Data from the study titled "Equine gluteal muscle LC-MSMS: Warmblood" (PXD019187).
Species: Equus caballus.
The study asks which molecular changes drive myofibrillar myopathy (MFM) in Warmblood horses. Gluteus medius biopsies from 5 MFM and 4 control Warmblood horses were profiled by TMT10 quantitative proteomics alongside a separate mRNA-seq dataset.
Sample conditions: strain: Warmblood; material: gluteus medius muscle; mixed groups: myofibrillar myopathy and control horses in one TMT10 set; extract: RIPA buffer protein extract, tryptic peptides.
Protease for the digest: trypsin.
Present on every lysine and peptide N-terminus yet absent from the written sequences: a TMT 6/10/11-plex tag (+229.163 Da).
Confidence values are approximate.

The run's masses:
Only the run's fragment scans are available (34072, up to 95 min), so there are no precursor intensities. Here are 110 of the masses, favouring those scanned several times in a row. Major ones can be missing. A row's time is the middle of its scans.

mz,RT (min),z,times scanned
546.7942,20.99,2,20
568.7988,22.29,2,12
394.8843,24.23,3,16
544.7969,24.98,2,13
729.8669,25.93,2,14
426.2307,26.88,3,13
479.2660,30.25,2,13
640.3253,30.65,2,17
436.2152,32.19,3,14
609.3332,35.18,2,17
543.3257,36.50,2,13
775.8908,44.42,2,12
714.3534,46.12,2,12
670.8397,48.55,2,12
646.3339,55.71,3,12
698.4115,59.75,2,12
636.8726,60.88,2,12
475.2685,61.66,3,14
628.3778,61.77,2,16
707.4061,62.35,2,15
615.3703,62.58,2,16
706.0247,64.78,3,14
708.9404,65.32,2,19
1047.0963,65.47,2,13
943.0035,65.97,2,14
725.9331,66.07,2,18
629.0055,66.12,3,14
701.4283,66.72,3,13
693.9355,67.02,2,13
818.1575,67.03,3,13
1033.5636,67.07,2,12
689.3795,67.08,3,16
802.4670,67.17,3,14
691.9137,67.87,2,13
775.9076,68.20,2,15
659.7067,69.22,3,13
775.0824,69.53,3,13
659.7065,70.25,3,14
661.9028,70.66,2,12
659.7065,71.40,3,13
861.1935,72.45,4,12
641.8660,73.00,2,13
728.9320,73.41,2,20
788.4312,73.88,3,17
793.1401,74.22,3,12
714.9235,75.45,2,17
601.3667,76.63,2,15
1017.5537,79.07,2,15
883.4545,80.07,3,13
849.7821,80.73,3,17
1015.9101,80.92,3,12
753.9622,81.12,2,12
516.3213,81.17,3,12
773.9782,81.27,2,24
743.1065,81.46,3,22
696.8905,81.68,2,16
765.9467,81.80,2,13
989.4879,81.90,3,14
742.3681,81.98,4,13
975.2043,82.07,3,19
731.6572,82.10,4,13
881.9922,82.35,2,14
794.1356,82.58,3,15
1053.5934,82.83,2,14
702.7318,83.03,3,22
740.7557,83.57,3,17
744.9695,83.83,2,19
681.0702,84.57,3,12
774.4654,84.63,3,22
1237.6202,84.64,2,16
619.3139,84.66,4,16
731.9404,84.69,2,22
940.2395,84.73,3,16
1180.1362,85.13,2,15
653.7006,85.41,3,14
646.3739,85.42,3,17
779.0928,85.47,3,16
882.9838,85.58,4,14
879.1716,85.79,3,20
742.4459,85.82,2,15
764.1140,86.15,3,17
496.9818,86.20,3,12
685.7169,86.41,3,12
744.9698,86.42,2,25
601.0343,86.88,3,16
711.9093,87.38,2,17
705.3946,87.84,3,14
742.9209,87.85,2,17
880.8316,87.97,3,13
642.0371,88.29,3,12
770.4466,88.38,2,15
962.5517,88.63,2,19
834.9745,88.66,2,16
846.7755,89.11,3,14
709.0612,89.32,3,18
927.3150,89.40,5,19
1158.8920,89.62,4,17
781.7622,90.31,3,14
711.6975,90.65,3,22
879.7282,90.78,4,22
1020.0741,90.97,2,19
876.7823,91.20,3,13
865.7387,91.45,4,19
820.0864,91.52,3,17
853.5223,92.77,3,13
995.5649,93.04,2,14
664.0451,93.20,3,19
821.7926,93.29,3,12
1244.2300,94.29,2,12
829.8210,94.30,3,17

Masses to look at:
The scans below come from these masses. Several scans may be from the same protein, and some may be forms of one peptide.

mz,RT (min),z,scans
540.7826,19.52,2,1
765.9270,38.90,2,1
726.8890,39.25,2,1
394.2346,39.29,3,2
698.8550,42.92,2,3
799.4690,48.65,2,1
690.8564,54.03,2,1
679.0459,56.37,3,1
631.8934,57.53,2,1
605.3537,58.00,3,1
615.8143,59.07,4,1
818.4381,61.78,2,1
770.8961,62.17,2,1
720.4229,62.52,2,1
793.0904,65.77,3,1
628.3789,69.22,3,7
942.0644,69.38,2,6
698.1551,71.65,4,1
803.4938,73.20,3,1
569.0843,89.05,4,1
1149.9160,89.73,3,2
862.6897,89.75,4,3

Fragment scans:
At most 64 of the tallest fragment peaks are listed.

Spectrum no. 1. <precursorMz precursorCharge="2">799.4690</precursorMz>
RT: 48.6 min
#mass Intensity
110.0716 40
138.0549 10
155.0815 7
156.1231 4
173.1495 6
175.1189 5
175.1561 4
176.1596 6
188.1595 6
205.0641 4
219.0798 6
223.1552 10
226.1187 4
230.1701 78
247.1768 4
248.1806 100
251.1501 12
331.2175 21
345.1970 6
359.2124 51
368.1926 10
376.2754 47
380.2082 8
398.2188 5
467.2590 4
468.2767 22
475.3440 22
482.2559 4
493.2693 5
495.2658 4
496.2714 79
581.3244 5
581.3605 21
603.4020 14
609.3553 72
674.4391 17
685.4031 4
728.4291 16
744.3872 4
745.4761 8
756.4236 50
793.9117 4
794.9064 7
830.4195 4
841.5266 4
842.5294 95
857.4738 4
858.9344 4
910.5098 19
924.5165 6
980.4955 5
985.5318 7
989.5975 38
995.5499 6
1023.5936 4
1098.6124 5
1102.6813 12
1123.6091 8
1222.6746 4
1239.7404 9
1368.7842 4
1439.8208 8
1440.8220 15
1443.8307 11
Annotation: {"376.2754": "y(1)+", "475.3440": "y(2)+", "603.4020": "y(3)+", "674.4391": "y(4)+", "745.4761": "y(5)+", "842.5294": "y(6)+", "989.5975": "y(7)+", "1102.6813": "y(8)+", "1239.7404": "y(9)+", "359.2124": "b(1)+", "496.2714": "b(2)+", "609.3553": "b(3)+", "756.4236": "b(4)+", "924.5165": "b(6)+", "995.5499": "b(7)+", "1123.6091": "b(8)+", "1222.6746": "b(9)+", "331.2175": "a(1)+", "468.2767": "a(2)+", "581.3605": "a(3)+", "728.4291": "a(4)+", "223.1552": "internal HL-CO", "251.1501": "internal HL", "368.1926": "internal PAAQ", "398.2188": "internal HLF", "467.2590": "internal PAAQV", "110.0716": "immonium H", "230.1701": "cleaved tag"}
Sequence: EHLFPAAQVK
P(correct): 99%
From: Short-chain specific acyl-CoA dehydrogenase, mitochondrial (ACADS, A0A3Q2H021)

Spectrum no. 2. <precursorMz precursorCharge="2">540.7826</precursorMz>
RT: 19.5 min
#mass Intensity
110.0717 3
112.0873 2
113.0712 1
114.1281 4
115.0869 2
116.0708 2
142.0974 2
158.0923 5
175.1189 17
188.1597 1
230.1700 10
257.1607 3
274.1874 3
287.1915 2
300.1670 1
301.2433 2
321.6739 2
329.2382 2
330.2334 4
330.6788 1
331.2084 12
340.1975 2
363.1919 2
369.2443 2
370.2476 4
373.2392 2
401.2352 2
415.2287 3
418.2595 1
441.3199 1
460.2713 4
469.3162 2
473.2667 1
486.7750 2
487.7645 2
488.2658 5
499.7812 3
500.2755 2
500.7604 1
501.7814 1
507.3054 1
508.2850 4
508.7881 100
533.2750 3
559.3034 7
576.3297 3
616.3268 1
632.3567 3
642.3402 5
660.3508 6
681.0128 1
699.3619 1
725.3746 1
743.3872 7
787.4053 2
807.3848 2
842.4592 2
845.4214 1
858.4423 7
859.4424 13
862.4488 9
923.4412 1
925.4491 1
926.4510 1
Annotation: {"175.1189": "y(1)+", "274.1874": "y(2)+", "287.1915": "b(1)+", "401.2352": "b(2)+", "488.2658": "b(3)+", "559.3034": "b(4)+", "660.3508": "b(5)+", "807.3848": "b(6)+", "158.0923": "y(1)-NH3+", "257.1607": "y(2)-NH3+", "642.3402": "b(5)-H2O+", "743.3872": "b(6)-CH4SO+", "842.4592": "b(7)-CH4SO+", "373.2392": "a(2)+", "460.2713": "a(3)+", "632.3567": "a(5)+", "508.7881": "parent-CH4SO++", "112.0873": "immonium R-NH3", "230.1700": "cleaved tag"}
Sequence: GNSATM(ox)VR
P(correct): 99%
From: Mitochondrial coenzyme A transporter SLC25A42 (SLC25A42, A0A9L0TMW0)

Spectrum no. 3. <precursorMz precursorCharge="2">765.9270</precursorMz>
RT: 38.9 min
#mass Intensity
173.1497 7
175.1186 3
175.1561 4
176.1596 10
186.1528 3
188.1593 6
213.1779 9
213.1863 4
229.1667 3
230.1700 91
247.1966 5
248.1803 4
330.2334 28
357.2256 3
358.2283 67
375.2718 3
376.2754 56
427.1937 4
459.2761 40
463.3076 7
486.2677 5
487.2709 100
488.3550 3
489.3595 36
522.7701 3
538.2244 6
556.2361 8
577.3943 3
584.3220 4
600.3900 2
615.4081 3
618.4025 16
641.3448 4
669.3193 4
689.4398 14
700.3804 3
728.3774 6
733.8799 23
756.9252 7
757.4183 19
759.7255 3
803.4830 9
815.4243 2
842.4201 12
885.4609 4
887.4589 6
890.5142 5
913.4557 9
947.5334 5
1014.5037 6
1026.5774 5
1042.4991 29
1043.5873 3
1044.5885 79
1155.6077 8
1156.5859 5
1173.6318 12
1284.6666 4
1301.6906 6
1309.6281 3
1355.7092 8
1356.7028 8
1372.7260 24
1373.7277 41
Annotation: {"376.2754": "y(1)+", "489.3595": "y(2)+", "618.4025": "y(3)+", "689.4398": "y(4)+", "803.4830": "y(5)+", "890.5142": "y(6)+", "947.5334": "y(7)+", "1044.5885": "y(8)+", "1173.6318": "y(9)+", "358.2283": "b(1)+", "487.2709": "b(2)+", "584.3220": "b(3)+", "641.3448": "b(4)+", "728.3774": "b(5)+", "842.4201": "b(6)+", "913.4557": "b(7)+", "1042.4991": "b(8)+", "600.3900": "y(3)-H2O+", "1026.5774": "y(8)-H2O+", "330.2334": "a(1)+", "459.2761": "a(2)+", "700.3804": "a(5)+", "885.4609": "a(7)+", "1014.5037": "a(8)+", "756.9252": "parent-H2O++", "757.4183": "parent-NH3++", "427.1937": "internal PGSNA", "556.2361": "internal PGSNAE", "230.1700": "cleaved tag"}
Sequence: QEPGSNAEIK
P(correct): 99%
From: Glutathione peroxidase (GPX4, A0A9L0SR25)

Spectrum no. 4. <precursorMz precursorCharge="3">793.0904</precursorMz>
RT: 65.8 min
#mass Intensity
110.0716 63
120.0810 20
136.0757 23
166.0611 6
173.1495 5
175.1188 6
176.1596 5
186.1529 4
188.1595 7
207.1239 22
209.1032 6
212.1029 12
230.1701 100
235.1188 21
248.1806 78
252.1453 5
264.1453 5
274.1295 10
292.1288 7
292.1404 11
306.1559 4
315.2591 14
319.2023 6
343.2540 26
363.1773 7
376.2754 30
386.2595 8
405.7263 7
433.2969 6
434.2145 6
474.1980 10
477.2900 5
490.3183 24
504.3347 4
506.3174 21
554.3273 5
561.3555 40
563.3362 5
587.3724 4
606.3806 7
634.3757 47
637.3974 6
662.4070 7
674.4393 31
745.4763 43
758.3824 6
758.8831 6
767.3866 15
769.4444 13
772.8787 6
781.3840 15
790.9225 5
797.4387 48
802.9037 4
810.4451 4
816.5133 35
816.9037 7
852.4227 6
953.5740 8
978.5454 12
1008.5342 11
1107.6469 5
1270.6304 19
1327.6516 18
Annotation: {"376.2754": "y(1)+", "490.3183": "y(2)+", "561.3555": "y(3)+", "674.4393": "y(4)+", "745.4763": "y(5)+", "816.5133": "y(6)+", "953.5740": "y(7)+", "477.2900": "y(7)++", "1107.6469": "y(9)+", "554.3273": "y(9)++", "790.9225": "y(13)++", "343.2540": "b(1)+", "506.3174": "b(2)+", "634.3757": "b(3)+", "797.4387": "b(4)+", "1008.5342": "b(6)+", "1270.6304": "b(8)+", "1327.6516": "b(9)+", "781.3840": "b(11)++", "816.9037": "b(12)++", "852.4227": "b(13)++", "772.8787": "b(11)-NH3++", "315.2591": "a(1)+", "606.3806": "a(3)+", "769.4444": "a(4)+", "207.1239": "internal PH-CO", "209.1032": "internal HA", "212.1029": "internal PN", "235.1188": "internal PH", "292.1288": "internal YQ", "292.1404": "internal GPH", "306.1559": "internal PHA", "363.1773": "internal GPHA", "474.1980": "internal PNFD", "110.0716": "immonium H", "120.0810": "immonium F", "136.0757": "immonium Y", "230.1701": "cleaved tag"}
Sequence: LYQYPNFDGPHAALANK
P(correct): 99%
From: Eukaryotic translation initiation factor 2A (EIF2A, A0A3Q2IEN6)

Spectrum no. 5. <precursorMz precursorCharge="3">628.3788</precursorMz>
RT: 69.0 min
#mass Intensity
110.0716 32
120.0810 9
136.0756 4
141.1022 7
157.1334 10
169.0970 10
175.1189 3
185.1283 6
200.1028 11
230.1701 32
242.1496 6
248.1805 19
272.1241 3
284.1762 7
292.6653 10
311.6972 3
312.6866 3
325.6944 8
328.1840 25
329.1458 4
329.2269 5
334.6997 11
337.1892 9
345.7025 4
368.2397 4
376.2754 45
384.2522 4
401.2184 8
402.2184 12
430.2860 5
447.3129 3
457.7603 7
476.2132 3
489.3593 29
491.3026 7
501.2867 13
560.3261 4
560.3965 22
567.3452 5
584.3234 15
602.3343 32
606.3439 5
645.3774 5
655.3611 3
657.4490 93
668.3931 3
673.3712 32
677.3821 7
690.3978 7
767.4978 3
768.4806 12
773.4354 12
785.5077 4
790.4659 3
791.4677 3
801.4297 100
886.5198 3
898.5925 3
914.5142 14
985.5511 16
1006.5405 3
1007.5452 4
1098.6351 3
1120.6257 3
Annotation: {"376.2754": "y(1)+", "489.3593": "y(2)+", "560.3965": "y(3)+", "657.4490": "y(4)+", "329.2269": "y(4)++", "785.5077": "y(5)+", "898.5925": "y(6)+", "402.2184": "b(2)+", "501.2867": "b(3)+", "602.3343": "b(4)+", "673.3712": "b(5)+", "801.4297": "b(6)+", "914.5142": "b(7)+", "985.5511": "b(8)+", "1098.6351": "b(9)+", "768.4806": "y(5)-NH3+", "790.4659": "y(13)-NH3++", "584.3234": "b(4)-H2O+", "655.3611": "b(5)-H2O+", "645.3774": "a(5)+", "773.4354": "a(6)+", "886.5198": "a(7)+", "141.1022": "internal PA-CO", "157.1334": "internal IA-CO", "169.0970": "internal PA", "185.1283": "internal IA", "200.1028": "internal AQ", "242.1496": "internal QI", "230.1701": "cleaved tag"}
Sequence: GDVTAQIALQPALK
P(correct): 99%
From: Superoxide dismutase [Mn], mitochondrial (SOD2, Q9XS41)

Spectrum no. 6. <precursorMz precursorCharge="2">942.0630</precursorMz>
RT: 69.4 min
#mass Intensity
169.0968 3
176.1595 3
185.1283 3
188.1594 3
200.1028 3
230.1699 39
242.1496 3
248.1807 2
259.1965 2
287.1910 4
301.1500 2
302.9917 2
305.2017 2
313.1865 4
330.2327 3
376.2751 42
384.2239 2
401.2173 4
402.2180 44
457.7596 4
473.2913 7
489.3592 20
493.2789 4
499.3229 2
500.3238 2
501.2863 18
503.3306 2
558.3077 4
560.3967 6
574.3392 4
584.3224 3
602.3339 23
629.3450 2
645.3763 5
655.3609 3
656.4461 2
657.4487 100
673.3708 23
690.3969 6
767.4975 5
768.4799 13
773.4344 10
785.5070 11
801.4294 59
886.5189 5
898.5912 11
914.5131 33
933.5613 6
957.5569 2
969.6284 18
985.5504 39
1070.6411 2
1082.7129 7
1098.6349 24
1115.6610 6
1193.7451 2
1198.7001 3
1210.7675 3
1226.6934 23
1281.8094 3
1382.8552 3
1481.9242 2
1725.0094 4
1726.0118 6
Same neutral mass as scan 5, at another charge and at about the same time. The peaks in common include that scan's b(8)+, b(9)+, y(1)+, y(2)+, y(3)+, y(4)+, y(5)+ and y(6)+.
Annotation: {"376.2751": "y(1)+", "489.3592": "y(2)+", "560.3967": "y(3)+", "657.4487": "y(4)+", "785.5070": "y(5)+", "898.5912": "y(6)+", "969.6284": "y(7)+", "1082.7129": "y(8)+", "1210.7675": "y(9)+", "1281.8094": "y(10)+", "1382.8552": "y(11)+", "1481.9242": "y(12)+", "287.1910": "b(1)+", "402.2180": "b(2)+", "501.2863": "b(3)+", "602.3339": "b(4)+", "673.3708": "b(5)+", "801.4294": "b(6)+", "914.5131": "b(7)+", "985.5504": "b(8)+", "1098.6349": "b(9)+", "1226.6934": "b(10)+", "768.4799": "y(5)-NH3+", "1193.7451": "y(9)-NH3+", "584.3224": "b(4)-H2O+", "655.3609": "b(5)-H2O+", "259.1965": "a(1)+", "473.2913": "a(3)+", "574.3392": "a(4)+", "645.3763": "a(5)+", "773.4344": "a(6)+", "886.5189": "a(7)+", "957.5569": "a(8)+", "1070.6411": "a(9)+", "1198.7001": "a(10)+", "933.5613": "parent-NH3++", "169.0968": "internal PA", "185.1283": "internal IA", "200.1028": "internal AQ", "242.1496": "internal QI", "301.1500": "internal TAQ", "313.1865": "internal AQI", "384.2239": "internal AQIA", "230.1699": "cleaved tag"}
Sequence: GDVTAQIALQPALK
P(correct): 99%
From: Superoxide dismutase [Mn], mitochondrial (SOD2, Q9XS41)

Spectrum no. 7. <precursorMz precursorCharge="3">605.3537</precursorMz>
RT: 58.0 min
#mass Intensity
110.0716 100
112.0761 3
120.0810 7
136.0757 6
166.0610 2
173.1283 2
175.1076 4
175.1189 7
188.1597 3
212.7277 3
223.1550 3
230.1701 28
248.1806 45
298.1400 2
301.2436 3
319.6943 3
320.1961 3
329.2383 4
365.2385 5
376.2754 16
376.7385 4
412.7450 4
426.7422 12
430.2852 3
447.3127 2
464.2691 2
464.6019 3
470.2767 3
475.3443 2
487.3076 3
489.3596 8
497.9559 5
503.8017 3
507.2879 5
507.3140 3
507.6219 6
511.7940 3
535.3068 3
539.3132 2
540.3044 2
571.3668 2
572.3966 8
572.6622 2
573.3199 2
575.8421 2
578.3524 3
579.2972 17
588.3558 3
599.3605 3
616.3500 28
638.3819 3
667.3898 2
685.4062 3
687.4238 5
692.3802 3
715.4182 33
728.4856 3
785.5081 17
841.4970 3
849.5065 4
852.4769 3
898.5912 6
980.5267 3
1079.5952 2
Annotation: {"376.2754": "y(1)+", "489.3596": "y(2)+", "849.5065": "y(6)+", "329.2383": "b(1)+", "430.2852": "b(2)+", "487.3076": "b(3)+", "616.3500": "b(4)+", "715.4182": "b(5)+", "852.4769": "b(6)+", "426.7422": "b(6)++", "511.7940": "b(8)++", "1079.5952": "b(9)+", "540.3044": "b(9)++", "572.3966": "y(3)-CH4SO+", "728.4856": "y(5)-CH4SO+", "785.5081": "y(6)-CH4SO+", "898.5912": "y(7)-CH4SO+", "301.2436": "a(1)+", "588.3558": "a(4)+", "687.4238": "a(5)+", "599.3605": "parent-H2O+++", "110.0716": "immonium H", "230.1701": "cleaved tag"}
Sequence: VTGEVHIGGVM(ox)LK
P(correct): 99%
From: FERM domain containing kindlin 2 (FERMT2, A0A9L0S7S8)

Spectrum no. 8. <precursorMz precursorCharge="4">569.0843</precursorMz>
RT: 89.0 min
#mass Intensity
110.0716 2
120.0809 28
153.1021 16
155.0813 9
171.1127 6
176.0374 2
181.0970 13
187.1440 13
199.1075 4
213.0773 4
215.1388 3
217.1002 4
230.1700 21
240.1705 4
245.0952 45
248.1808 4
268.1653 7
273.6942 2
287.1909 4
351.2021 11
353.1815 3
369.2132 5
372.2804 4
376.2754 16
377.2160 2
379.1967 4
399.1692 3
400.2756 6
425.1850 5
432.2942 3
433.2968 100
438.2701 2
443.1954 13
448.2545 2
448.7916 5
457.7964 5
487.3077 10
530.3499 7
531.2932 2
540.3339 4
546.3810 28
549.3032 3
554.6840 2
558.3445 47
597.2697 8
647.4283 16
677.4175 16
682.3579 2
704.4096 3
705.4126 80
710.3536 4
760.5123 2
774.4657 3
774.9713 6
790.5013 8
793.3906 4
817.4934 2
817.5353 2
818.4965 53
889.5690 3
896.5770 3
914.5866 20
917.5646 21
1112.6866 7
Annotation: {"376.2754": "y(1)+", "433.2968": "y(2)+", "546.3810": "y(3)+", "273.6942": "y(3)++", "647.4283": "y(4)+", "760.5123": "y(5)+", "817.5353": "y(6)+", "914.5866": "y(7)+", "457.7964": "y(7)++", "1112.6866": "y(9)+", "287.1909": "b(1)+", "400.2756": "b(2)+", "487.3077": "b(3)+", "558.3445": "b(4)+", "705.4126": "b(5)+", "818.4965": "b(6)+", "917.5646": "b(7)+", "896.5770": "y(7)-H2O+", "448.7916": "y(7)-H2O++", "540.3339": "b(4)-H2O+", "372.2804": "a(2)+", "530.3499": "a(4)+", "677.4175": "a(5)+", "790.5013": "a(6)+", "889.5690": "a(7)+", "155.0813": "internal PG", "171.1127": "internal GL", "181.0970": "internal PT-H2O", "187.1440": "internal LT-CO", "199.1075": "internal PT", "215.1388": "internal LT", "217.1002": "internal PM(ox)-CO", "245.0952": "internal PM(ox)", "268.1653": "internal PGL", "353.1815": "internal PTPG", "369.2132": "internal TPGL", "443.1954": "internal PM(ox)PT", "597.2697": "internal PM(ox)PTPG", "120.0809": "immonium F", "230.1700": "cleaved tag"}
Sequence: GISAFLVPM(ox)PTPGLTLGK
P(correct): 99%
From: Short-chain specific acyl-CoA dehydrogenase, mitochondrial (ACADS, A0A3Q2H021)

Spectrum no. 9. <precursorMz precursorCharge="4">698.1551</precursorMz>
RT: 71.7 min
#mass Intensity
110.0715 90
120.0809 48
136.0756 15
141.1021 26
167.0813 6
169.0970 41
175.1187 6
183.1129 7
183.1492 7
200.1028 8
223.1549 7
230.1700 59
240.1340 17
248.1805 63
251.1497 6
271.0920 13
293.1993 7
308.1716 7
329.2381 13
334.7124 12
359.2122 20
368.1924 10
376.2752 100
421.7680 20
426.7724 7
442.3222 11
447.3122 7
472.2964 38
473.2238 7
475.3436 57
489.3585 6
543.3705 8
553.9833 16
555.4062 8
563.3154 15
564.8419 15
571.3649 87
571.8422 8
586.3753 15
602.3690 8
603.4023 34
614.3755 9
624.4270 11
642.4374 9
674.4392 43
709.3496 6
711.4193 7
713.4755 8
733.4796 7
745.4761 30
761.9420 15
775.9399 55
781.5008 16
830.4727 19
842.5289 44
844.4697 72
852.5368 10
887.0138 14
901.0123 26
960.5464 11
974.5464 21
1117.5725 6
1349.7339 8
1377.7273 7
Against scan 1, the neutral mass is about 1191.67 Da heavier. The peaks in common include scan 1's b(1)+, y(1)+, y(2)+, y(3)+, y(4)+, y(5)+ and y(6)+.
Annotation: {"376.2752": "y(1)+", "475.3436": "y(2)+", "603.4023": "y(3)+", "674.4392": "y(4)+", "745.4761": "y(5)+", "842.5289": "y(6)+", "421.7680": "y(6)++", "359.2122": "b(1)+", "472.2964": "b(2)+", "571.3649": "b(3)+", "781.5008": "b(5)+", "852.5368": "b(6)+", "711.4193": "b(11)++", "775.9399": "b(12)++", "844.4697": "b(13)++", "563.3154": "b(13)+++", "901.0123": "b(14)++", "974.5464": "b(15)++", "586.3753": "y(3)-NH3+", "543.3705": "a(3)+", "141.1021": "internal PA-CO", "169.0970": "internal PA", "200.1028": "internal AQ", "223.1549": "internal HL-CO", "240.1340": "internal PAA", "251.1497": "internal HL", "368.1924": "internal PAAQ", "110.0715": "immonium H", "120.0809": "immonium F", "230.1700": "cleaved tag"}
Sequence: ELVPIAAQVDREHLFPAAQVK
P(correct): 99%
From: Short-chain specific acyl-CoA dehydrogenase, mitochondrial (ACADS, A0A3Q2H021)

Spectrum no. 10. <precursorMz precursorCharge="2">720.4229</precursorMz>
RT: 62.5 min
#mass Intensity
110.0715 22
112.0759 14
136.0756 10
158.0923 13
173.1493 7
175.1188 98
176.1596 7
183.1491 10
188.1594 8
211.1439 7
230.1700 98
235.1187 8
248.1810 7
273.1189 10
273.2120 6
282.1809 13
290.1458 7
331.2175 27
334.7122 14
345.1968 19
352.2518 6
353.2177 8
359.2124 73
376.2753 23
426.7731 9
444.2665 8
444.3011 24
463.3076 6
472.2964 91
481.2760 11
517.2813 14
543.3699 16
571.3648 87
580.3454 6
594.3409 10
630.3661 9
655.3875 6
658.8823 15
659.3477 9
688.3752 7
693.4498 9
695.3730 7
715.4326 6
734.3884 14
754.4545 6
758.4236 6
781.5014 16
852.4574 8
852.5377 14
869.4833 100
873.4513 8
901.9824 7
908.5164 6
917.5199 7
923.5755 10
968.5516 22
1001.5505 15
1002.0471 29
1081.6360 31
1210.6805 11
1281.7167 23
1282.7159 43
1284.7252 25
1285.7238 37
Compared with scan 9, the neutral mass is about 1349.76 Da lighter. Shared peaks include scan 9's b(1)+, b(2)+, b(3)+, b(5)+ and b(6)+.
Annotation: {"175.1188": "y(1)+", "290.1458": "y(2)+", "659.3477": "y(6)+", "869.4833": "y(8)+", "968.5516": "y(9)+", "1081.6360": "y(10)+", "359.2124": "b(1)+", "472.2964": "b(2)+", "571.3648": "b(3)+", "781.5014": "b(5)+", "852.5377": "b(6)+", "923.5755": "b(7)+", "158.0923": "y(1)-NH3+", "273.1189": "y(2)-NH3+", "852.4574": "y(8)-NH3+", "331.2175": "a(1)+", "444.3011": "a(2)+", "543.3699": "a(3)+", "183.1491": "internal PI-CO", "211.1439": "internal PI", "282.1809": "internal PIA", "353.2177": "internal PIAA", "481.2760": "internal PIAAQ", "580.3454": "internal PIAAQV", "230.1700": "cleaved tag"}
Sequence: ELVPIAAQVDR
P(correct): 99%
From: Short-chain specific acyl-CoA dehydrogenase, mitochondrial (ACADS, A0A3Q2H021)

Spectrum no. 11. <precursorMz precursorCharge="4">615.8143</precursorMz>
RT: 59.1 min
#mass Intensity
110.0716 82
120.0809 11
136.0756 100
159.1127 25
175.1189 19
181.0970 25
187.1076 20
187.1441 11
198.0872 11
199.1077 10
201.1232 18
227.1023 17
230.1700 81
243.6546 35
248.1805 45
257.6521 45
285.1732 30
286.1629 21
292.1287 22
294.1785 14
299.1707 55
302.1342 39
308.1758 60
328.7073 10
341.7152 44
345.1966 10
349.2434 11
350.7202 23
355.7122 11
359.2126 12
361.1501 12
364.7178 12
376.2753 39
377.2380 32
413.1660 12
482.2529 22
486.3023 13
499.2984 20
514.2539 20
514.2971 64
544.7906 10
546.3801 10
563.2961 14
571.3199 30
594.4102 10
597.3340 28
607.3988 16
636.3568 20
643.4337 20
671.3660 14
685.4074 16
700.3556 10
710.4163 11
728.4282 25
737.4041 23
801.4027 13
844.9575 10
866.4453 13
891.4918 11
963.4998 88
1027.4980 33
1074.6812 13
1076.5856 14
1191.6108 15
Annotation: {"175.1189": "y(1)+", "563.2961": "y(4)+", "700.3556": "y(5)+", "801.4027": "y(6)+", "1027.4980": "y(8)+", "514.2539": "y(8)++", "377.2380": "b(1)+", "514.2971": "b(2)+", "257.6521": "b(2)++", "308.1758": "b(3)++", "728.4282": "b(4)+", "364.7178": "b(4)++", "891.4918": "b(5)+", "499.2984": "y(4)-CH4SO+", "636.3568": "y(5)-CH4SO+", "737.4041": "y(6)-CH4SO+", "866.4453": "y(7)-CH4SO+", "963.4998": "y(8)-CH4SO+", "482.2529": "y(8)-CH4SO++", "1076.5856": "y(9)-CH4SO+", "1191.6108": "y(10)-CH4SO+", "597.3340": "b(3)-H2O+", "299.1707": "b(3)-H2O++", "710.4163": "b(4)-H2O+", "355.7122": "b(4)-H2O++", "544.7906": "b(7)-H2O++", "349.2434": "a(1)+", "486.3023": "a(2)+", "159.1127": "internal SV-CO", "187.1076": "internal SV", "199.1077": "internal PE-CO", "227.1023": "internal PE", "292.1287": "internal YQ", "302.1342": "internal SVD", "110.0716": "immonium H", "120.0809": "immonium F", "136.0756": "immonium Y", "230.1700": "cleaved tag"}
Sequence: FHTIYQSVDLPETHQM(ox)LR
P(correct): 99%
From: Short-chain specific acyl-CoA dehydrogenase, mitochondrial (ACADS, A0A3Q2H021)

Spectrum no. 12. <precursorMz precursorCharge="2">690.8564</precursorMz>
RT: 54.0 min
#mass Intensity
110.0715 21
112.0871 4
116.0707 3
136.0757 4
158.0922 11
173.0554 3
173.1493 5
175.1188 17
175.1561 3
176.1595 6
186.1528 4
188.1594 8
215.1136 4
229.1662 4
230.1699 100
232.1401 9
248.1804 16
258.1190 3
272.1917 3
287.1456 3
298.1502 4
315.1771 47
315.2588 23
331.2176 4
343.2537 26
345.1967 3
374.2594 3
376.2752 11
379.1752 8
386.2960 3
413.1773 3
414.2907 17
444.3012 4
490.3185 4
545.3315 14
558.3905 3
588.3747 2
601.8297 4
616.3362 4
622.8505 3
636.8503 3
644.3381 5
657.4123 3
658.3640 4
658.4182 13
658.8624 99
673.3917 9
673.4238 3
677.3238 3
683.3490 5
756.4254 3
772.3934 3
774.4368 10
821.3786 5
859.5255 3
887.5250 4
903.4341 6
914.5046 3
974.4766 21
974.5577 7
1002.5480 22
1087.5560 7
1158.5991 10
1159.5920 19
Annotation: {"175.1188": "y(1)+", "232.1401": "y(2)+", "379.1752": "y(3)+", "343.2537": "b(1)+", "414.2907": "b(2)+", "545.3315": "b(3)+", "673.3917": "b(4)+", "774.4368": "b(5)+", "887.5250": "b(6)+", "1002.5480": "b(7)+", "158.0922": "y(1)-NH3+", "215.1136": "y(2)-NH3+", "315.1771": "y(3)-CH4SO+", "644.3381": "y(6)-CH4SO+", "772.3934": "y(7)-CH4SO+", "903.4341": "y(8)-CH4SO+", "974.4766": "y(9)-CH4SO+", "756.4254": "b(5)-H2O+", "315.2588": "a(1)+", "386.2960": "a(2)+", "859.5255": "a(6)+", "974.5577": "a(7)+", "658.8624": "parent-CH4SO++", "112.0871": "immonium R-NH3", "230.1699": "cleaved tag"}
Sequence: IAMQTLDM(ox)GR
P(correct): 99%
From: Short-chain specific acyl-CoA dehydrogenase, mitochondrial (ACADS, A0A3Q2H021)

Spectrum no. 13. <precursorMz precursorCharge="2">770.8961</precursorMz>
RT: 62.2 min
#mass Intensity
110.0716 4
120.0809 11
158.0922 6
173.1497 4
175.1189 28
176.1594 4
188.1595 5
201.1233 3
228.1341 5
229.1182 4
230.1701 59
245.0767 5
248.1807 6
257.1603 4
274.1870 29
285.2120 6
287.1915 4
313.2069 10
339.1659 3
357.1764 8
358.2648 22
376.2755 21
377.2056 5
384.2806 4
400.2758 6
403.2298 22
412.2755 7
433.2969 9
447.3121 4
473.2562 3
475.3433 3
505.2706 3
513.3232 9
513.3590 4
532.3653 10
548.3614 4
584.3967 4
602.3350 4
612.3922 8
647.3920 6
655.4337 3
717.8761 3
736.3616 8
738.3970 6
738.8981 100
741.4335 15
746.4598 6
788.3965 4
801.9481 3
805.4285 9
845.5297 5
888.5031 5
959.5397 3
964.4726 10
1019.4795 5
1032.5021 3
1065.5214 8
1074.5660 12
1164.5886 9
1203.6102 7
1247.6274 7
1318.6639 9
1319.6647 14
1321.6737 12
Annotation: {"175.1189": "y(1)+", "274.1870": "y(2)+", "403.2298": "y(3)+", "736.3616": "y(6)+", "964.4726": "y(8)+", "1065.5214": "y(9)+", "1164.5886": "y(10)+", "377.2056": "b(1)+", "805.4285": "b(5)+", "158.0922": "y(1)-NH3+", "257.1603": "y(2)-NH3+", "412.2755": "b(2)-CH4SO+", "513.3232": "b(3)-CH4SO+", "612.3922": "b(4)-CH4SO+", "741.4335": "b(5)-CH4SO+", "888.5031": "b(6)-CH4SO+", "959.5397": "b(7)-CH4SO+", "1074.5660": "b(8)-CH4SO+", "1203.6102": "b(9)-CH4SO+", "738.8981": "parent-CH4SO++", "120.0809": "immonium F", "230.1701": "cleaved tag"}
Sequence: M(ox)VTVEFADEVR
P(correct): 99%
From: FERM domain containing kindlin 2 (FERMT2, A0A9L0S7S8)

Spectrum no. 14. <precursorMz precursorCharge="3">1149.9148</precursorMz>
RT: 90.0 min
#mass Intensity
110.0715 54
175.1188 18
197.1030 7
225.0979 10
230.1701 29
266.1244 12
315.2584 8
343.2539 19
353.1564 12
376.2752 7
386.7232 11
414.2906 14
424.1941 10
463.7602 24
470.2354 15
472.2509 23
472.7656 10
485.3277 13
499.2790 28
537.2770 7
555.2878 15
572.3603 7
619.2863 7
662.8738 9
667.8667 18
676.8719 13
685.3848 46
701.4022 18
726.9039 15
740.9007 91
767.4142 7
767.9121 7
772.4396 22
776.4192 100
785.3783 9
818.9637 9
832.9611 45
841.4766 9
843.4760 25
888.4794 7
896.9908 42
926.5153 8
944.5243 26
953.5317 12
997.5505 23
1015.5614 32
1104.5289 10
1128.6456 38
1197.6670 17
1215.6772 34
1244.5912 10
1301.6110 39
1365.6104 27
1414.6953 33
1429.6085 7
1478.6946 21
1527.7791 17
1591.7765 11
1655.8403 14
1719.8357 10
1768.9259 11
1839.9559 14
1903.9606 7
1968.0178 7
Annotation: {"175.1188": "y(1)+", "472.2509": "y(4)+", "619.2863": "y(5)+", "1429.6085": "y(13)+", "343.2539": "b(1)+", "414.2906": "b(2)+", "485.3277": "b(3)+", "572.3603": "b(4)+", "701.4022": "b(5)+", "772.4396": "b(6)+", "843.4760": "b(7)+", "944.5243": "b(8)+", "1015.5614": "b(9)+", "1128.6456": "b(10)+", "1215.6772": "b(11)+", "676.8719": "b(12)++", "740.9007": "b(13)++", "776.4192": "b(14)++", "832.9611": "b(15)++", "896.9908": "b(16)++", "953.5317": "b(17)++", "555.2878": "y(5)-CH4SO+", "785.3783": "y(7)-CH4SO+", "1104.5289": "y(10)-CH4SO+", "1365.6104": "y(13)-CH4SO+", "1478.6946": "y(14)-CH4SO+", "1591.7765": "y(15)-CH4SO+", "1719.8357": "y(16)-CH4SO+", "1903.9606": "y(18)-CH4SO+", "926.5153": "b(8)-H2O+", "997.5505": "b(9)-H2O+", "1197.6670": "b(11)-H2O+", "667.8667": "b(12)-H2O++", "767.4142": "b(14)-H2O++", "767.9121": "b(14)-NH3++", "888.4794": "b(16)-NH3++", "315.2584": "a(1)+", "197.1030": "internal SH-CO", "225.0979": "internal SH", "266.1244": "internal HQ", "353.1564": "internal SHQ", "424.1941": "internal SHQA", "110.0715": "immonium H", "230.1701": "cleaved tag"}
Sequence: LAASEAATAISHQAIQILGGM(ox)GYVTEM(ox)PAER
P(correct): 99%
From: Short-chain specific acyl-CoA dehydrogenase, mitochondrial (ACADS, A0A3Q2H021)

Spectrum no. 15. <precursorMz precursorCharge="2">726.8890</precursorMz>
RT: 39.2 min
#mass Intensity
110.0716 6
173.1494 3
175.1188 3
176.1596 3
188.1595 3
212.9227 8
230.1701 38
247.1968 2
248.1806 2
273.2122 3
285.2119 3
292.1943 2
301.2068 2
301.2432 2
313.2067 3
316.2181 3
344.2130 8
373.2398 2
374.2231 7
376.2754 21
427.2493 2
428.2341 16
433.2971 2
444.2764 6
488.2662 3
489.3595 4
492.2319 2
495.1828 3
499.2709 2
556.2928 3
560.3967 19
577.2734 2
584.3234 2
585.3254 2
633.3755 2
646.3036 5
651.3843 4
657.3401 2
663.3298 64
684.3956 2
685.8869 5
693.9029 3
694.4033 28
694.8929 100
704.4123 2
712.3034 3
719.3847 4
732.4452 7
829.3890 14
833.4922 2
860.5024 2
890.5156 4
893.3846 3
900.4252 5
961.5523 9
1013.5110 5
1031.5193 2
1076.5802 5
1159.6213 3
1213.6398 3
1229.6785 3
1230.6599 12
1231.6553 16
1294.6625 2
Annotation: {"376.2754": "y(1)+", "489.3595": "y(2)+", "560.3967": "y(3)+", "732.4452": "y(5)+", "833.4922": "y(6)+", "890.5156": "y(7)+", "961.5523": "y(8)+", "1076.5802": "y(9)+", "492.2319": "b(2)+", "893.3846": "b(7)+", "428.2341": "b(2)-CH4SO+", "499.2709": "b(3)-CH4SO+", "556.2928": "b(4)-CH4SO+", "657.3401": "b(5)-CH4SO+", "829.3890": "b(7)-CH4SO+", "900.4252": "b(8)-CH4SO+", "1013.5110": "b(9)-CH4SO+", "694.8929": "parent-CH4SO++", "230.1701": "cleaved tag"}
Sequence: M(ox)DAGTGDAIK
P(correct): 90%
From: FERM domain containing kindlin 2 (FERMT2, A0A9L0S7S8)

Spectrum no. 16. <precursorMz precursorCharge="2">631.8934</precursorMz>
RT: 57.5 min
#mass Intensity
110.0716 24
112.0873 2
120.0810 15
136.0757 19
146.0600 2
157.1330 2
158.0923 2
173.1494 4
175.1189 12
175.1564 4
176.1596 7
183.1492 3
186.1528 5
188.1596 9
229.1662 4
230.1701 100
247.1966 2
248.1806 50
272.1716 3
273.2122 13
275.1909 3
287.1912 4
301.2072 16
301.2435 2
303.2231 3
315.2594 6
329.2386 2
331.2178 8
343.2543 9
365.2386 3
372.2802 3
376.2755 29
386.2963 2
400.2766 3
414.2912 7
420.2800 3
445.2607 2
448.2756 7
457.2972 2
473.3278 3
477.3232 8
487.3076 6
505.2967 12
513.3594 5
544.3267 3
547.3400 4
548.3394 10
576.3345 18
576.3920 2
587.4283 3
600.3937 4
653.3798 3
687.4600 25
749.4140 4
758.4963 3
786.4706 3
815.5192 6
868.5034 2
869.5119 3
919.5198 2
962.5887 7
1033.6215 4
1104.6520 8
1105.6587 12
Annotation: {"376.2755": "y(1)+", "477.3232": "y(2)+", "687.4600": "y(4)+", "758.4963": "y(5)+", "815.5192": "y(6)+", "962.5887": "y(7)+", "301.2072": "b(1)+", "448.2756": "b(2)+", "505.2967": "b(3)+", "576.3345": "b(4)+", "786.4706": "b(6)+", "869.5119": "b(7)-H2O+", "273.2122": "a(1)+", "420.2800": "a(2)+", "548.3394": "a(4)+", "120.0810": "immonium F", "230.1701": "cleaved tag"}
Sequence: AFGAPLTK
P(correct): 99%
From: Short-chain specific acyl-CoA dehydrogenase, mitochondrial (ACADS, A0A3Q2H021)

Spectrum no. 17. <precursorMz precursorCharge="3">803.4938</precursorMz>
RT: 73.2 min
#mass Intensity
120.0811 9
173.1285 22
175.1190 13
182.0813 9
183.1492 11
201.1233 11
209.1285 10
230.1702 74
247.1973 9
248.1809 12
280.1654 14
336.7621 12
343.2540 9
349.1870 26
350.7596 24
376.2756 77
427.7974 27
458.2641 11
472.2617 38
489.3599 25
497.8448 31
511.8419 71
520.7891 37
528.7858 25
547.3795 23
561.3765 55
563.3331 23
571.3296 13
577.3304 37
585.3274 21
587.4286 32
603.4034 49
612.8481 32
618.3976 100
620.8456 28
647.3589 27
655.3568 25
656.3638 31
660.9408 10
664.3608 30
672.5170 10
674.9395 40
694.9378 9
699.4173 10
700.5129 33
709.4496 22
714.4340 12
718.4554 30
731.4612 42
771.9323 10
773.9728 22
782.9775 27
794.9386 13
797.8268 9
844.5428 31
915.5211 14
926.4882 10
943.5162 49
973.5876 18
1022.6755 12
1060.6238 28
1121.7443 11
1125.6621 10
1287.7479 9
Annotation: {"376.2756": "y(1)+", "489.3599": "y(2)+", "603.4034": "y(3)+", "731.4612": "y(4)+", "844.5428": "y(5)+", "973.5876": "y(6)+", "1060.6238": "y(7)+", "1287.7479": "y(9)+", "587.4286": "b(1)+", "700.5129": "b(2)+", "350.7596": "b(2)++", "427.7974": "b(4)++", "1022.6755": "b(6)+", "511.8419": "b(6)++", "1121.7443": "b(7)+", "561.3765": "b(7)++", "618.3976": "b(8)++", "674.9395": "b(9)++", "718.4554": "b(10)++", "782.9775": "b(11)++", "714.4340": "y(4)-NH3+", "709.4496": "b(10)-H2O++", "773.9728": "b(11)-H2O++", "672.5170": "a(2)+", "797.8268": "parent-NH3+++", "173.1285": "internal LS-CO", "201.1233": "internal LS", "230.1702": "cleaved tag"}
Sequence: KLPGPAVNLSEIQNIK
P(correct): 99%
From: Small muscular protein (SMPX, F6ZZL2)

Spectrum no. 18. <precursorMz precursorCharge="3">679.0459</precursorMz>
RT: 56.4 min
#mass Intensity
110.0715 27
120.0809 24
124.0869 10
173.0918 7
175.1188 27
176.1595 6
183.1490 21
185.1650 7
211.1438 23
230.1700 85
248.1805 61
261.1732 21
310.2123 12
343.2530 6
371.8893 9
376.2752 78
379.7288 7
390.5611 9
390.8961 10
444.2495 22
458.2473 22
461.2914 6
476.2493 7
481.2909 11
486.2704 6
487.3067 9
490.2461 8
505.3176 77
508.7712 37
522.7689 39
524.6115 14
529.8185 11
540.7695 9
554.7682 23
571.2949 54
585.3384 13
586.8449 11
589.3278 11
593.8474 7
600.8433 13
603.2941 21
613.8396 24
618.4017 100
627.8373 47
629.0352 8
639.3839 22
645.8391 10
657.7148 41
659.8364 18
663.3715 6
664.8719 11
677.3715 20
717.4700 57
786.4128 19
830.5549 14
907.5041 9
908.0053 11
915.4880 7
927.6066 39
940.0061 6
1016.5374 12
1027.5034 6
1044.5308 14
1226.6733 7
Annotation: {"376.2752": "y(1)+", "505.3176": "y(2)+", "618.4017": "y(3)+", "717.4700": "y(4)+", "830.5549": "y(5)+", "927.6066": "y(6)+", "490.2461": "b(6)++", "554.7682": "b(7)++", "603.2941": "b(8)++", "659.8364": "b(9)++", "487.3067": "y(2)-H2O+", "589.3278": "b(3)-NH3+", "915.4880": "b(6)-CH4SO+", "1044.5308": "b(7)-CH4SO+", "657.7148": "parent-CH4SO+++", "310.2123": "internal PLV", "230.1700": "cleaved tag"}
Sequence: RYGPM(ox)EEPLVIEK
P(correct): 99%
From: Glutathione peroxidase (GPX4, A0A9L0SR25)

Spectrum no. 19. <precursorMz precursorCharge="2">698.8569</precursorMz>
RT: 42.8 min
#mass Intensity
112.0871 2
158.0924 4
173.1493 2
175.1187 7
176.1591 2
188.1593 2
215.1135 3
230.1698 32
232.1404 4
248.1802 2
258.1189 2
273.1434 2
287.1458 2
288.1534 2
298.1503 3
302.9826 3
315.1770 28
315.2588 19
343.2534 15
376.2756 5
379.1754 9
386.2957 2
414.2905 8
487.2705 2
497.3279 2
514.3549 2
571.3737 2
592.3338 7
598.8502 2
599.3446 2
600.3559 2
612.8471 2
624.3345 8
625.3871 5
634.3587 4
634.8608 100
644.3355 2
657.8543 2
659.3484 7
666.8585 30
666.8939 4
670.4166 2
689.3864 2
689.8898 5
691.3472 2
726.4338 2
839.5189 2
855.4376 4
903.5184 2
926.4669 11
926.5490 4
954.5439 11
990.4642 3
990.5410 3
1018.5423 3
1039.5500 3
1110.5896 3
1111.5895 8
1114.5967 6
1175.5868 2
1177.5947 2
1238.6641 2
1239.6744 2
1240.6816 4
Compared with scan 12, this peptide measures about 16.00 Da heavier. The peaks in common include that scan's b(1)+, b(2)+, y(1)+, y(2)+ and y(3)+. Shifted by that mass: that scan's b(4)+ to 689.3864, b(6)+ to 903.5184, b(7)+ to 1018.5423.
Annotation: {"175.1187": "y(1)+", "232.1404": "y(2)+", "379.1754": "y(3)+", "343.2534": "b(1)+", "414.2905": "b(2)+", "689.3864": "b(4)+", "903.5184": "b(6)+", "1018.5423": "b(7)+", "158.0924": "y(1)-NH3+", "215.1135": "y(2)-NH3+", "315.1770": "y(3)-CH4SO+", "644.3355": "y(6)-CH4SO+", "990.4642": "y(9)-CH4SO+", "497.3279": "b(3)-CH4SO+", "625.3871": "b(4)-CH4SO+", "726.4338": "b(5)-CH4SO+", "839.5189": "b(6)-CH4SO+", "954.5439": "b(7)-CH4SO+", "315.2588": "a(1)+", "386.2957": "a(2)+", "990.5410": "a(7)+", "666.8585": "parent-CH4SO++", "112.0871": "immonium R-NH3", "230.1698": "cleaved tag"}
Sequence: IAM(ox)QTLDM(ox)GR
P(correct): 99%
From: Short-chain specific acyl-CoA dehydrogenase, mitochondrial (ACADS, A0A3Q2H021)

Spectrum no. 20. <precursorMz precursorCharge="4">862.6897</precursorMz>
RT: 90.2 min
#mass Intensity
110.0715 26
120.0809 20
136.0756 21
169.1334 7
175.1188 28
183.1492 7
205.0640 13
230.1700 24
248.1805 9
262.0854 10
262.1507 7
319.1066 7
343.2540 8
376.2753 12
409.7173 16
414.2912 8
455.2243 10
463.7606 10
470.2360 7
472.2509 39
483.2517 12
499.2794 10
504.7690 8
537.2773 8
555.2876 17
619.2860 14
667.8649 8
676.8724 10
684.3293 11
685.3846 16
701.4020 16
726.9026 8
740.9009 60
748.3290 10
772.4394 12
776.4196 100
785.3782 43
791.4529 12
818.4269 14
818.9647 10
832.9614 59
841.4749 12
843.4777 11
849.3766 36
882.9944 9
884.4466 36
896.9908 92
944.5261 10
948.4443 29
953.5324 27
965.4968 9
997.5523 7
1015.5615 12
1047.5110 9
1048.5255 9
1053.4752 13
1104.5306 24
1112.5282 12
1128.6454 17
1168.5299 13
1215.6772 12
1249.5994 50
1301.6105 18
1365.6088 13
The same neutral mass as scan 14, at another charge and at about the same time. Shared peaks include scan 14's b(13)++, b(14)++, b(15)++, b(16)++, b(17)++, y(1)+, y(4)+ and y(5)+.
Annotation: {"175.1188": "y(1)+", "472.2509": "y(4)+", "619.2860": "y(5)+", "748.3290": "y(6)+", "849.3766": "y(7)+", "948.4443": "y(8)+", "1168.5299": "y(10)+", "343.2540": "b(1)+", "414.2912": "b(2)+", "701.4020": "b(5)+", "772.4394": "b(6)+", "843.4777": "b(7)+", "944.5261": "b(8)+", "1015.5615": "b(9)+", "1128.6454": "b(10)+", "1215.6772": "b(11)+", "676.8724": "b(12)++", "740.9009": "b(13)++", "776.4196": "b(14)++", "832.9614": "b(15)++", "896.9908": "b(16)++", "953.5324": "b(17)++", "455.2243": "y(4)-NH3+", "555.2876": "y(5)-CH4SO+", "684.3293": "y(6)-CH4SO+", "785.3782": "y(7)-CH4SO+", "884.4466": "y(8)-CH4SO+", "1047.5110": "y(9)-CH4SO+", "1104.5306": "y(10)-CH4SO+", "1365.6088": "y(13)-CH4SO+", "997.5523": "b(9)-H2O+", "667.8649": "b(12)-H2O++", "205.0640": "internal GM(ox)", "262.0854": "internal GGM(ox)", "319.1066": "internal GGM(ox)G", "110.0715": "immonium H", "136.0756": "immonium Y", "230.1700": "cleaved tag"}
Sequence: LAASEAATAISHQAIQILGGM(ox)GYVTEM(ox)PAER
P(correct): 99%
From: Short-chain specific acyl-CoA dehydrogenase, mitochondrial (ACADS, A0A3Q2H021)

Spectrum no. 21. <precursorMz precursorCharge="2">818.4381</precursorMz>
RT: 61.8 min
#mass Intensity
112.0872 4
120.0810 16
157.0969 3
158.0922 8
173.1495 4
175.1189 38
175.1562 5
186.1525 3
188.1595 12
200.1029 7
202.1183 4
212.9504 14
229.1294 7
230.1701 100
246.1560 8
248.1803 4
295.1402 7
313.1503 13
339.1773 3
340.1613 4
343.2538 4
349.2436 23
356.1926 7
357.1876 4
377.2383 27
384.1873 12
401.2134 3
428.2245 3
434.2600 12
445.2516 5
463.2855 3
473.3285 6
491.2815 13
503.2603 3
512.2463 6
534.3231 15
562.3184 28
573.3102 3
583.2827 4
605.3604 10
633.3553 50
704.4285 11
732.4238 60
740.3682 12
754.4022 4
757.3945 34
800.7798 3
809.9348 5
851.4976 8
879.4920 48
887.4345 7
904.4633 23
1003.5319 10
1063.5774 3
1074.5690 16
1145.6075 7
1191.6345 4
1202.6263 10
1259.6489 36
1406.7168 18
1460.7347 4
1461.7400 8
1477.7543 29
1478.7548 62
Annotation: {"175.1189": "y(1)+", "246.1560": "y(2)+", "445.2516": "y(4)+", "573.3102": "y(5)+", "757.3945": "y(7)+", "904.4633": "y(8)+", "1003.5319": "y(9)+", "1074.5690": "y(10)+", "1145.6075": "y(11)+", "1202.6263": "y(12)+", "1259.6489": "y(13)+", "377.2383": "b(1)+", "434.2600": "b(2)+", "491.2815": "b(3)+", "562.3184": "b(4)+", "633.3553": "b(5)+", "732.4238": "b(6)+", "879.4920": "b(7)+", "1063.5774": "b(9)+", "1191.6345": "b(10)+", "158.0922": "y(1)-NH3+", "229.1294": "y(2)-NH3+", "357.1876": "y(3)-NH3+", "428.2245": "y(4)-NH3+", "740.3682": "y(7)-NH3+", "887.4345": "y(8)-NH3+", "349.2436": "a(1)+", "463.2855": "a(3)+", "534.3231": "a(4)+", "605.3604": "a(5)+", "704.4285": "a(6)+", "851.4976": "a(7)+", "809.9348": "parent-NH3++", "200.1029": "internal QA", "295.1402": "internal PSQ-H2O", "313.1503": "internal PSQ", "384.1873": "internal PSQA", "512.2463": "internal PSQAQ", "583.2827": "internal PSQAQA", "112.0872": "immonium R-NH3", "120.0810": "immonium F", "230.1701": "cleaved tag"}
Sequence: FGGAAVFPSQAQAR
P(correct): 99%
From: Thymidine phosphorylase (TYMP, A0A9L0T2D6)

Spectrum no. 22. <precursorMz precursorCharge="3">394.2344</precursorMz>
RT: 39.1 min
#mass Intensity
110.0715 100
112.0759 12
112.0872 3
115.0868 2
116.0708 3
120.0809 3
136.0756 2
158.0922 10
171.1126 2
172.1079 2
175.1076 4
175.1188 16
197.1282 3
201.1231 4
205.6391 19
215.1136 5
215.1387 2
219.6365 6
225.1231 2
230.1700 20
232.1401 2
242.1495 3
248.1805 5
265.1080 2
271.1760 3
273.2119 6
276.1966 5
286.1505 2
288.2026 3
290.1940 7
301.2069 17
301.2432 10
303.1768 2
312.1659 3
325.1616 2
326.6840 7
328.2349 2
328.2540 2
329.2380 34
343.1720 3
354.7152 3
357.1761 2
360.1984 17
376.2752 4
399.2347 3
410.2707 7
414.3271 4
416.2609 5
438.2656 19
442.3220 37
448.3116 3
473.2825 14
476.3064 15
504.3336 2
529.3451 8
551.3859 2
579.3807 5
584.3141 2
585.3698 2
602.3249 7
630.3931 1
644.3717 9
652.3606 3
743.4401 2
Annotation: {"175.1188": "y(1)+", "232.1401": "y(2)+", "303.1768": "y(3)+", "360.1984": "y(4)+", "473.2825": "y(5)+", "602.3249": "y(6)+", "329.2380": "b(1)+", "442.3220": "b(2)+", "579.3807": "b(3)+", "290.1940": "b(3)++", "354.7152": "b(4)++", "158.0922": "y(1)-NH3+", "215.1136": "y(2)-NH3+", "286.1505": "y(3)-NH3+", "343.1720": "y(4)-NH3+", "584.3141": "y(6)-H2O+", "301.2432": "a(1)+", "414.3271": "a(2)+", "551.3859": "a(3)+", "171.1126": "internal LG", "242.1495": "internal LGA", "110.0715": "immonium H", "112.0872": "immonium R-NH3", "230.1700": "cleaved tag"}
Sequence: VLHELGAGR
P(correct): 99%
From: Thymidine phosphorylase (TYMP, A0A9L0T2D6)
Another precursor seems to contribute: AHVDIQLR (3+, m/z 394.23): y(2)+ 288.2026, y(3)+ 416.2609, b(2)+ 438.2656, y(4)+ 529.3451, y(5)+ 644.3717, b(4)+ 652.3606, y(6)+ 743.4401

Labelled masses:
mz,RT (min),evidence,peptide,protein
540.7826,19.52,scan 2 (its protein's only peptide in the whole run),GNSATM(ox)VR,SLC25A42 (rests on one peptide)
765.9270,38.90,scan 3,QEPGSNAEIK,GPX4
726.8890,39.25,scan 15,M(ox)DAGTGDAIK,FERMT2
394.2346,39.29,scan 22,VLHELGAGR,TYMP
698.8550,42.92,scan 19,IAM(ox)QTLDM(ox)GR,ACADS
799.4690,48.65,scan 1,EHLFPAAQVK,ACADS
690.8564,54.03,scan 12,IAMQTLDM(ox)GR,ACADS
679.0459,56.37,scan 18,RYGPM(ox)EEPLVIEK,GPX4
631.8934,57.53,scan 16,AFGAPLTK,ACADS
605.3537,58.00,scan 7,VTGEVHIGGVM(ox)LK,FERMT2
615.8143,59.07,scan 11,FHTIYQSVDLPETHQM(ox)LR,ACADS
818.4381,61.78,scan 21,FGGAAVFPSQAQAR,TYMP
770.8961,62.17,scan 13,M(ox)VTVEFADEVR,FERMT2
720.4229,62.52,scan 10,ELVPIAAQVDR,ACADS
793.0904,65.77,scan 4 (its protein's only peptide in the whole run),LYQYPNFDGPHAALANK,EIF2A (rests on one peptide)
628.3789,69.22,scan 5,GDVTAQIALQPALK,SOD2
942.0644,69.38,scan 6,GDVTAQIALQPALK,SOD2
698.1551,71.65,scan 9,ELVPIAAQVDREHLFPAAQVK,ACADS
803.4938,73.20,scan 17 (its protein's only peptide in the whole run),KLPGPAVNLSEIQNIK,SMPX (rests on one peptide)
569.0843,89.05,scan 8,GISAFLVPM(ox)PTPGLTLGK,ACADS
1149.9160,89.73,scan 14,LAASEAATAISHQAIQILGGM(ox)GYVTEM(ox)PAER,ACADS
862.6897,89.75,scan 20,LAASEAATAISHQAIQILGGM(ox)GYVTEM(ox)PAER,ACADS

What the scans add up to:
- Scans 1, 8, 9, 10, 11, 12, 14, 16, 19 and 20: 8 peptides of Short-chain specific acyl-CoA dehydrogenase, mitochondrial (ACADS, A0A3Q2H021). These scans cover residues 25-42, 52-72, 209-226, 263-272, 299-306 and 350-380 of its 412 residues.
- Scans 3 and 18: 2 peptides of Glutathione peroxidase (GPX4, A0A9L0SR25). These scans cover residues 143-152 and 214-226 of its 232 residues.
- Scans 7, 13 and 15: 3 peptides of FERM domain containing kindlin 2 (FERMT2, A0A9L0S7S8). These scans cover residues 113-125, 674-683 and 701-711 of its 758 residues.
- Scans 21 and 22: 2 peptides of Thymidine phosphorylase (TYMP, A0A9L0T2D6). These scans cover residues 239-252 and 403-411 of its 585 residues.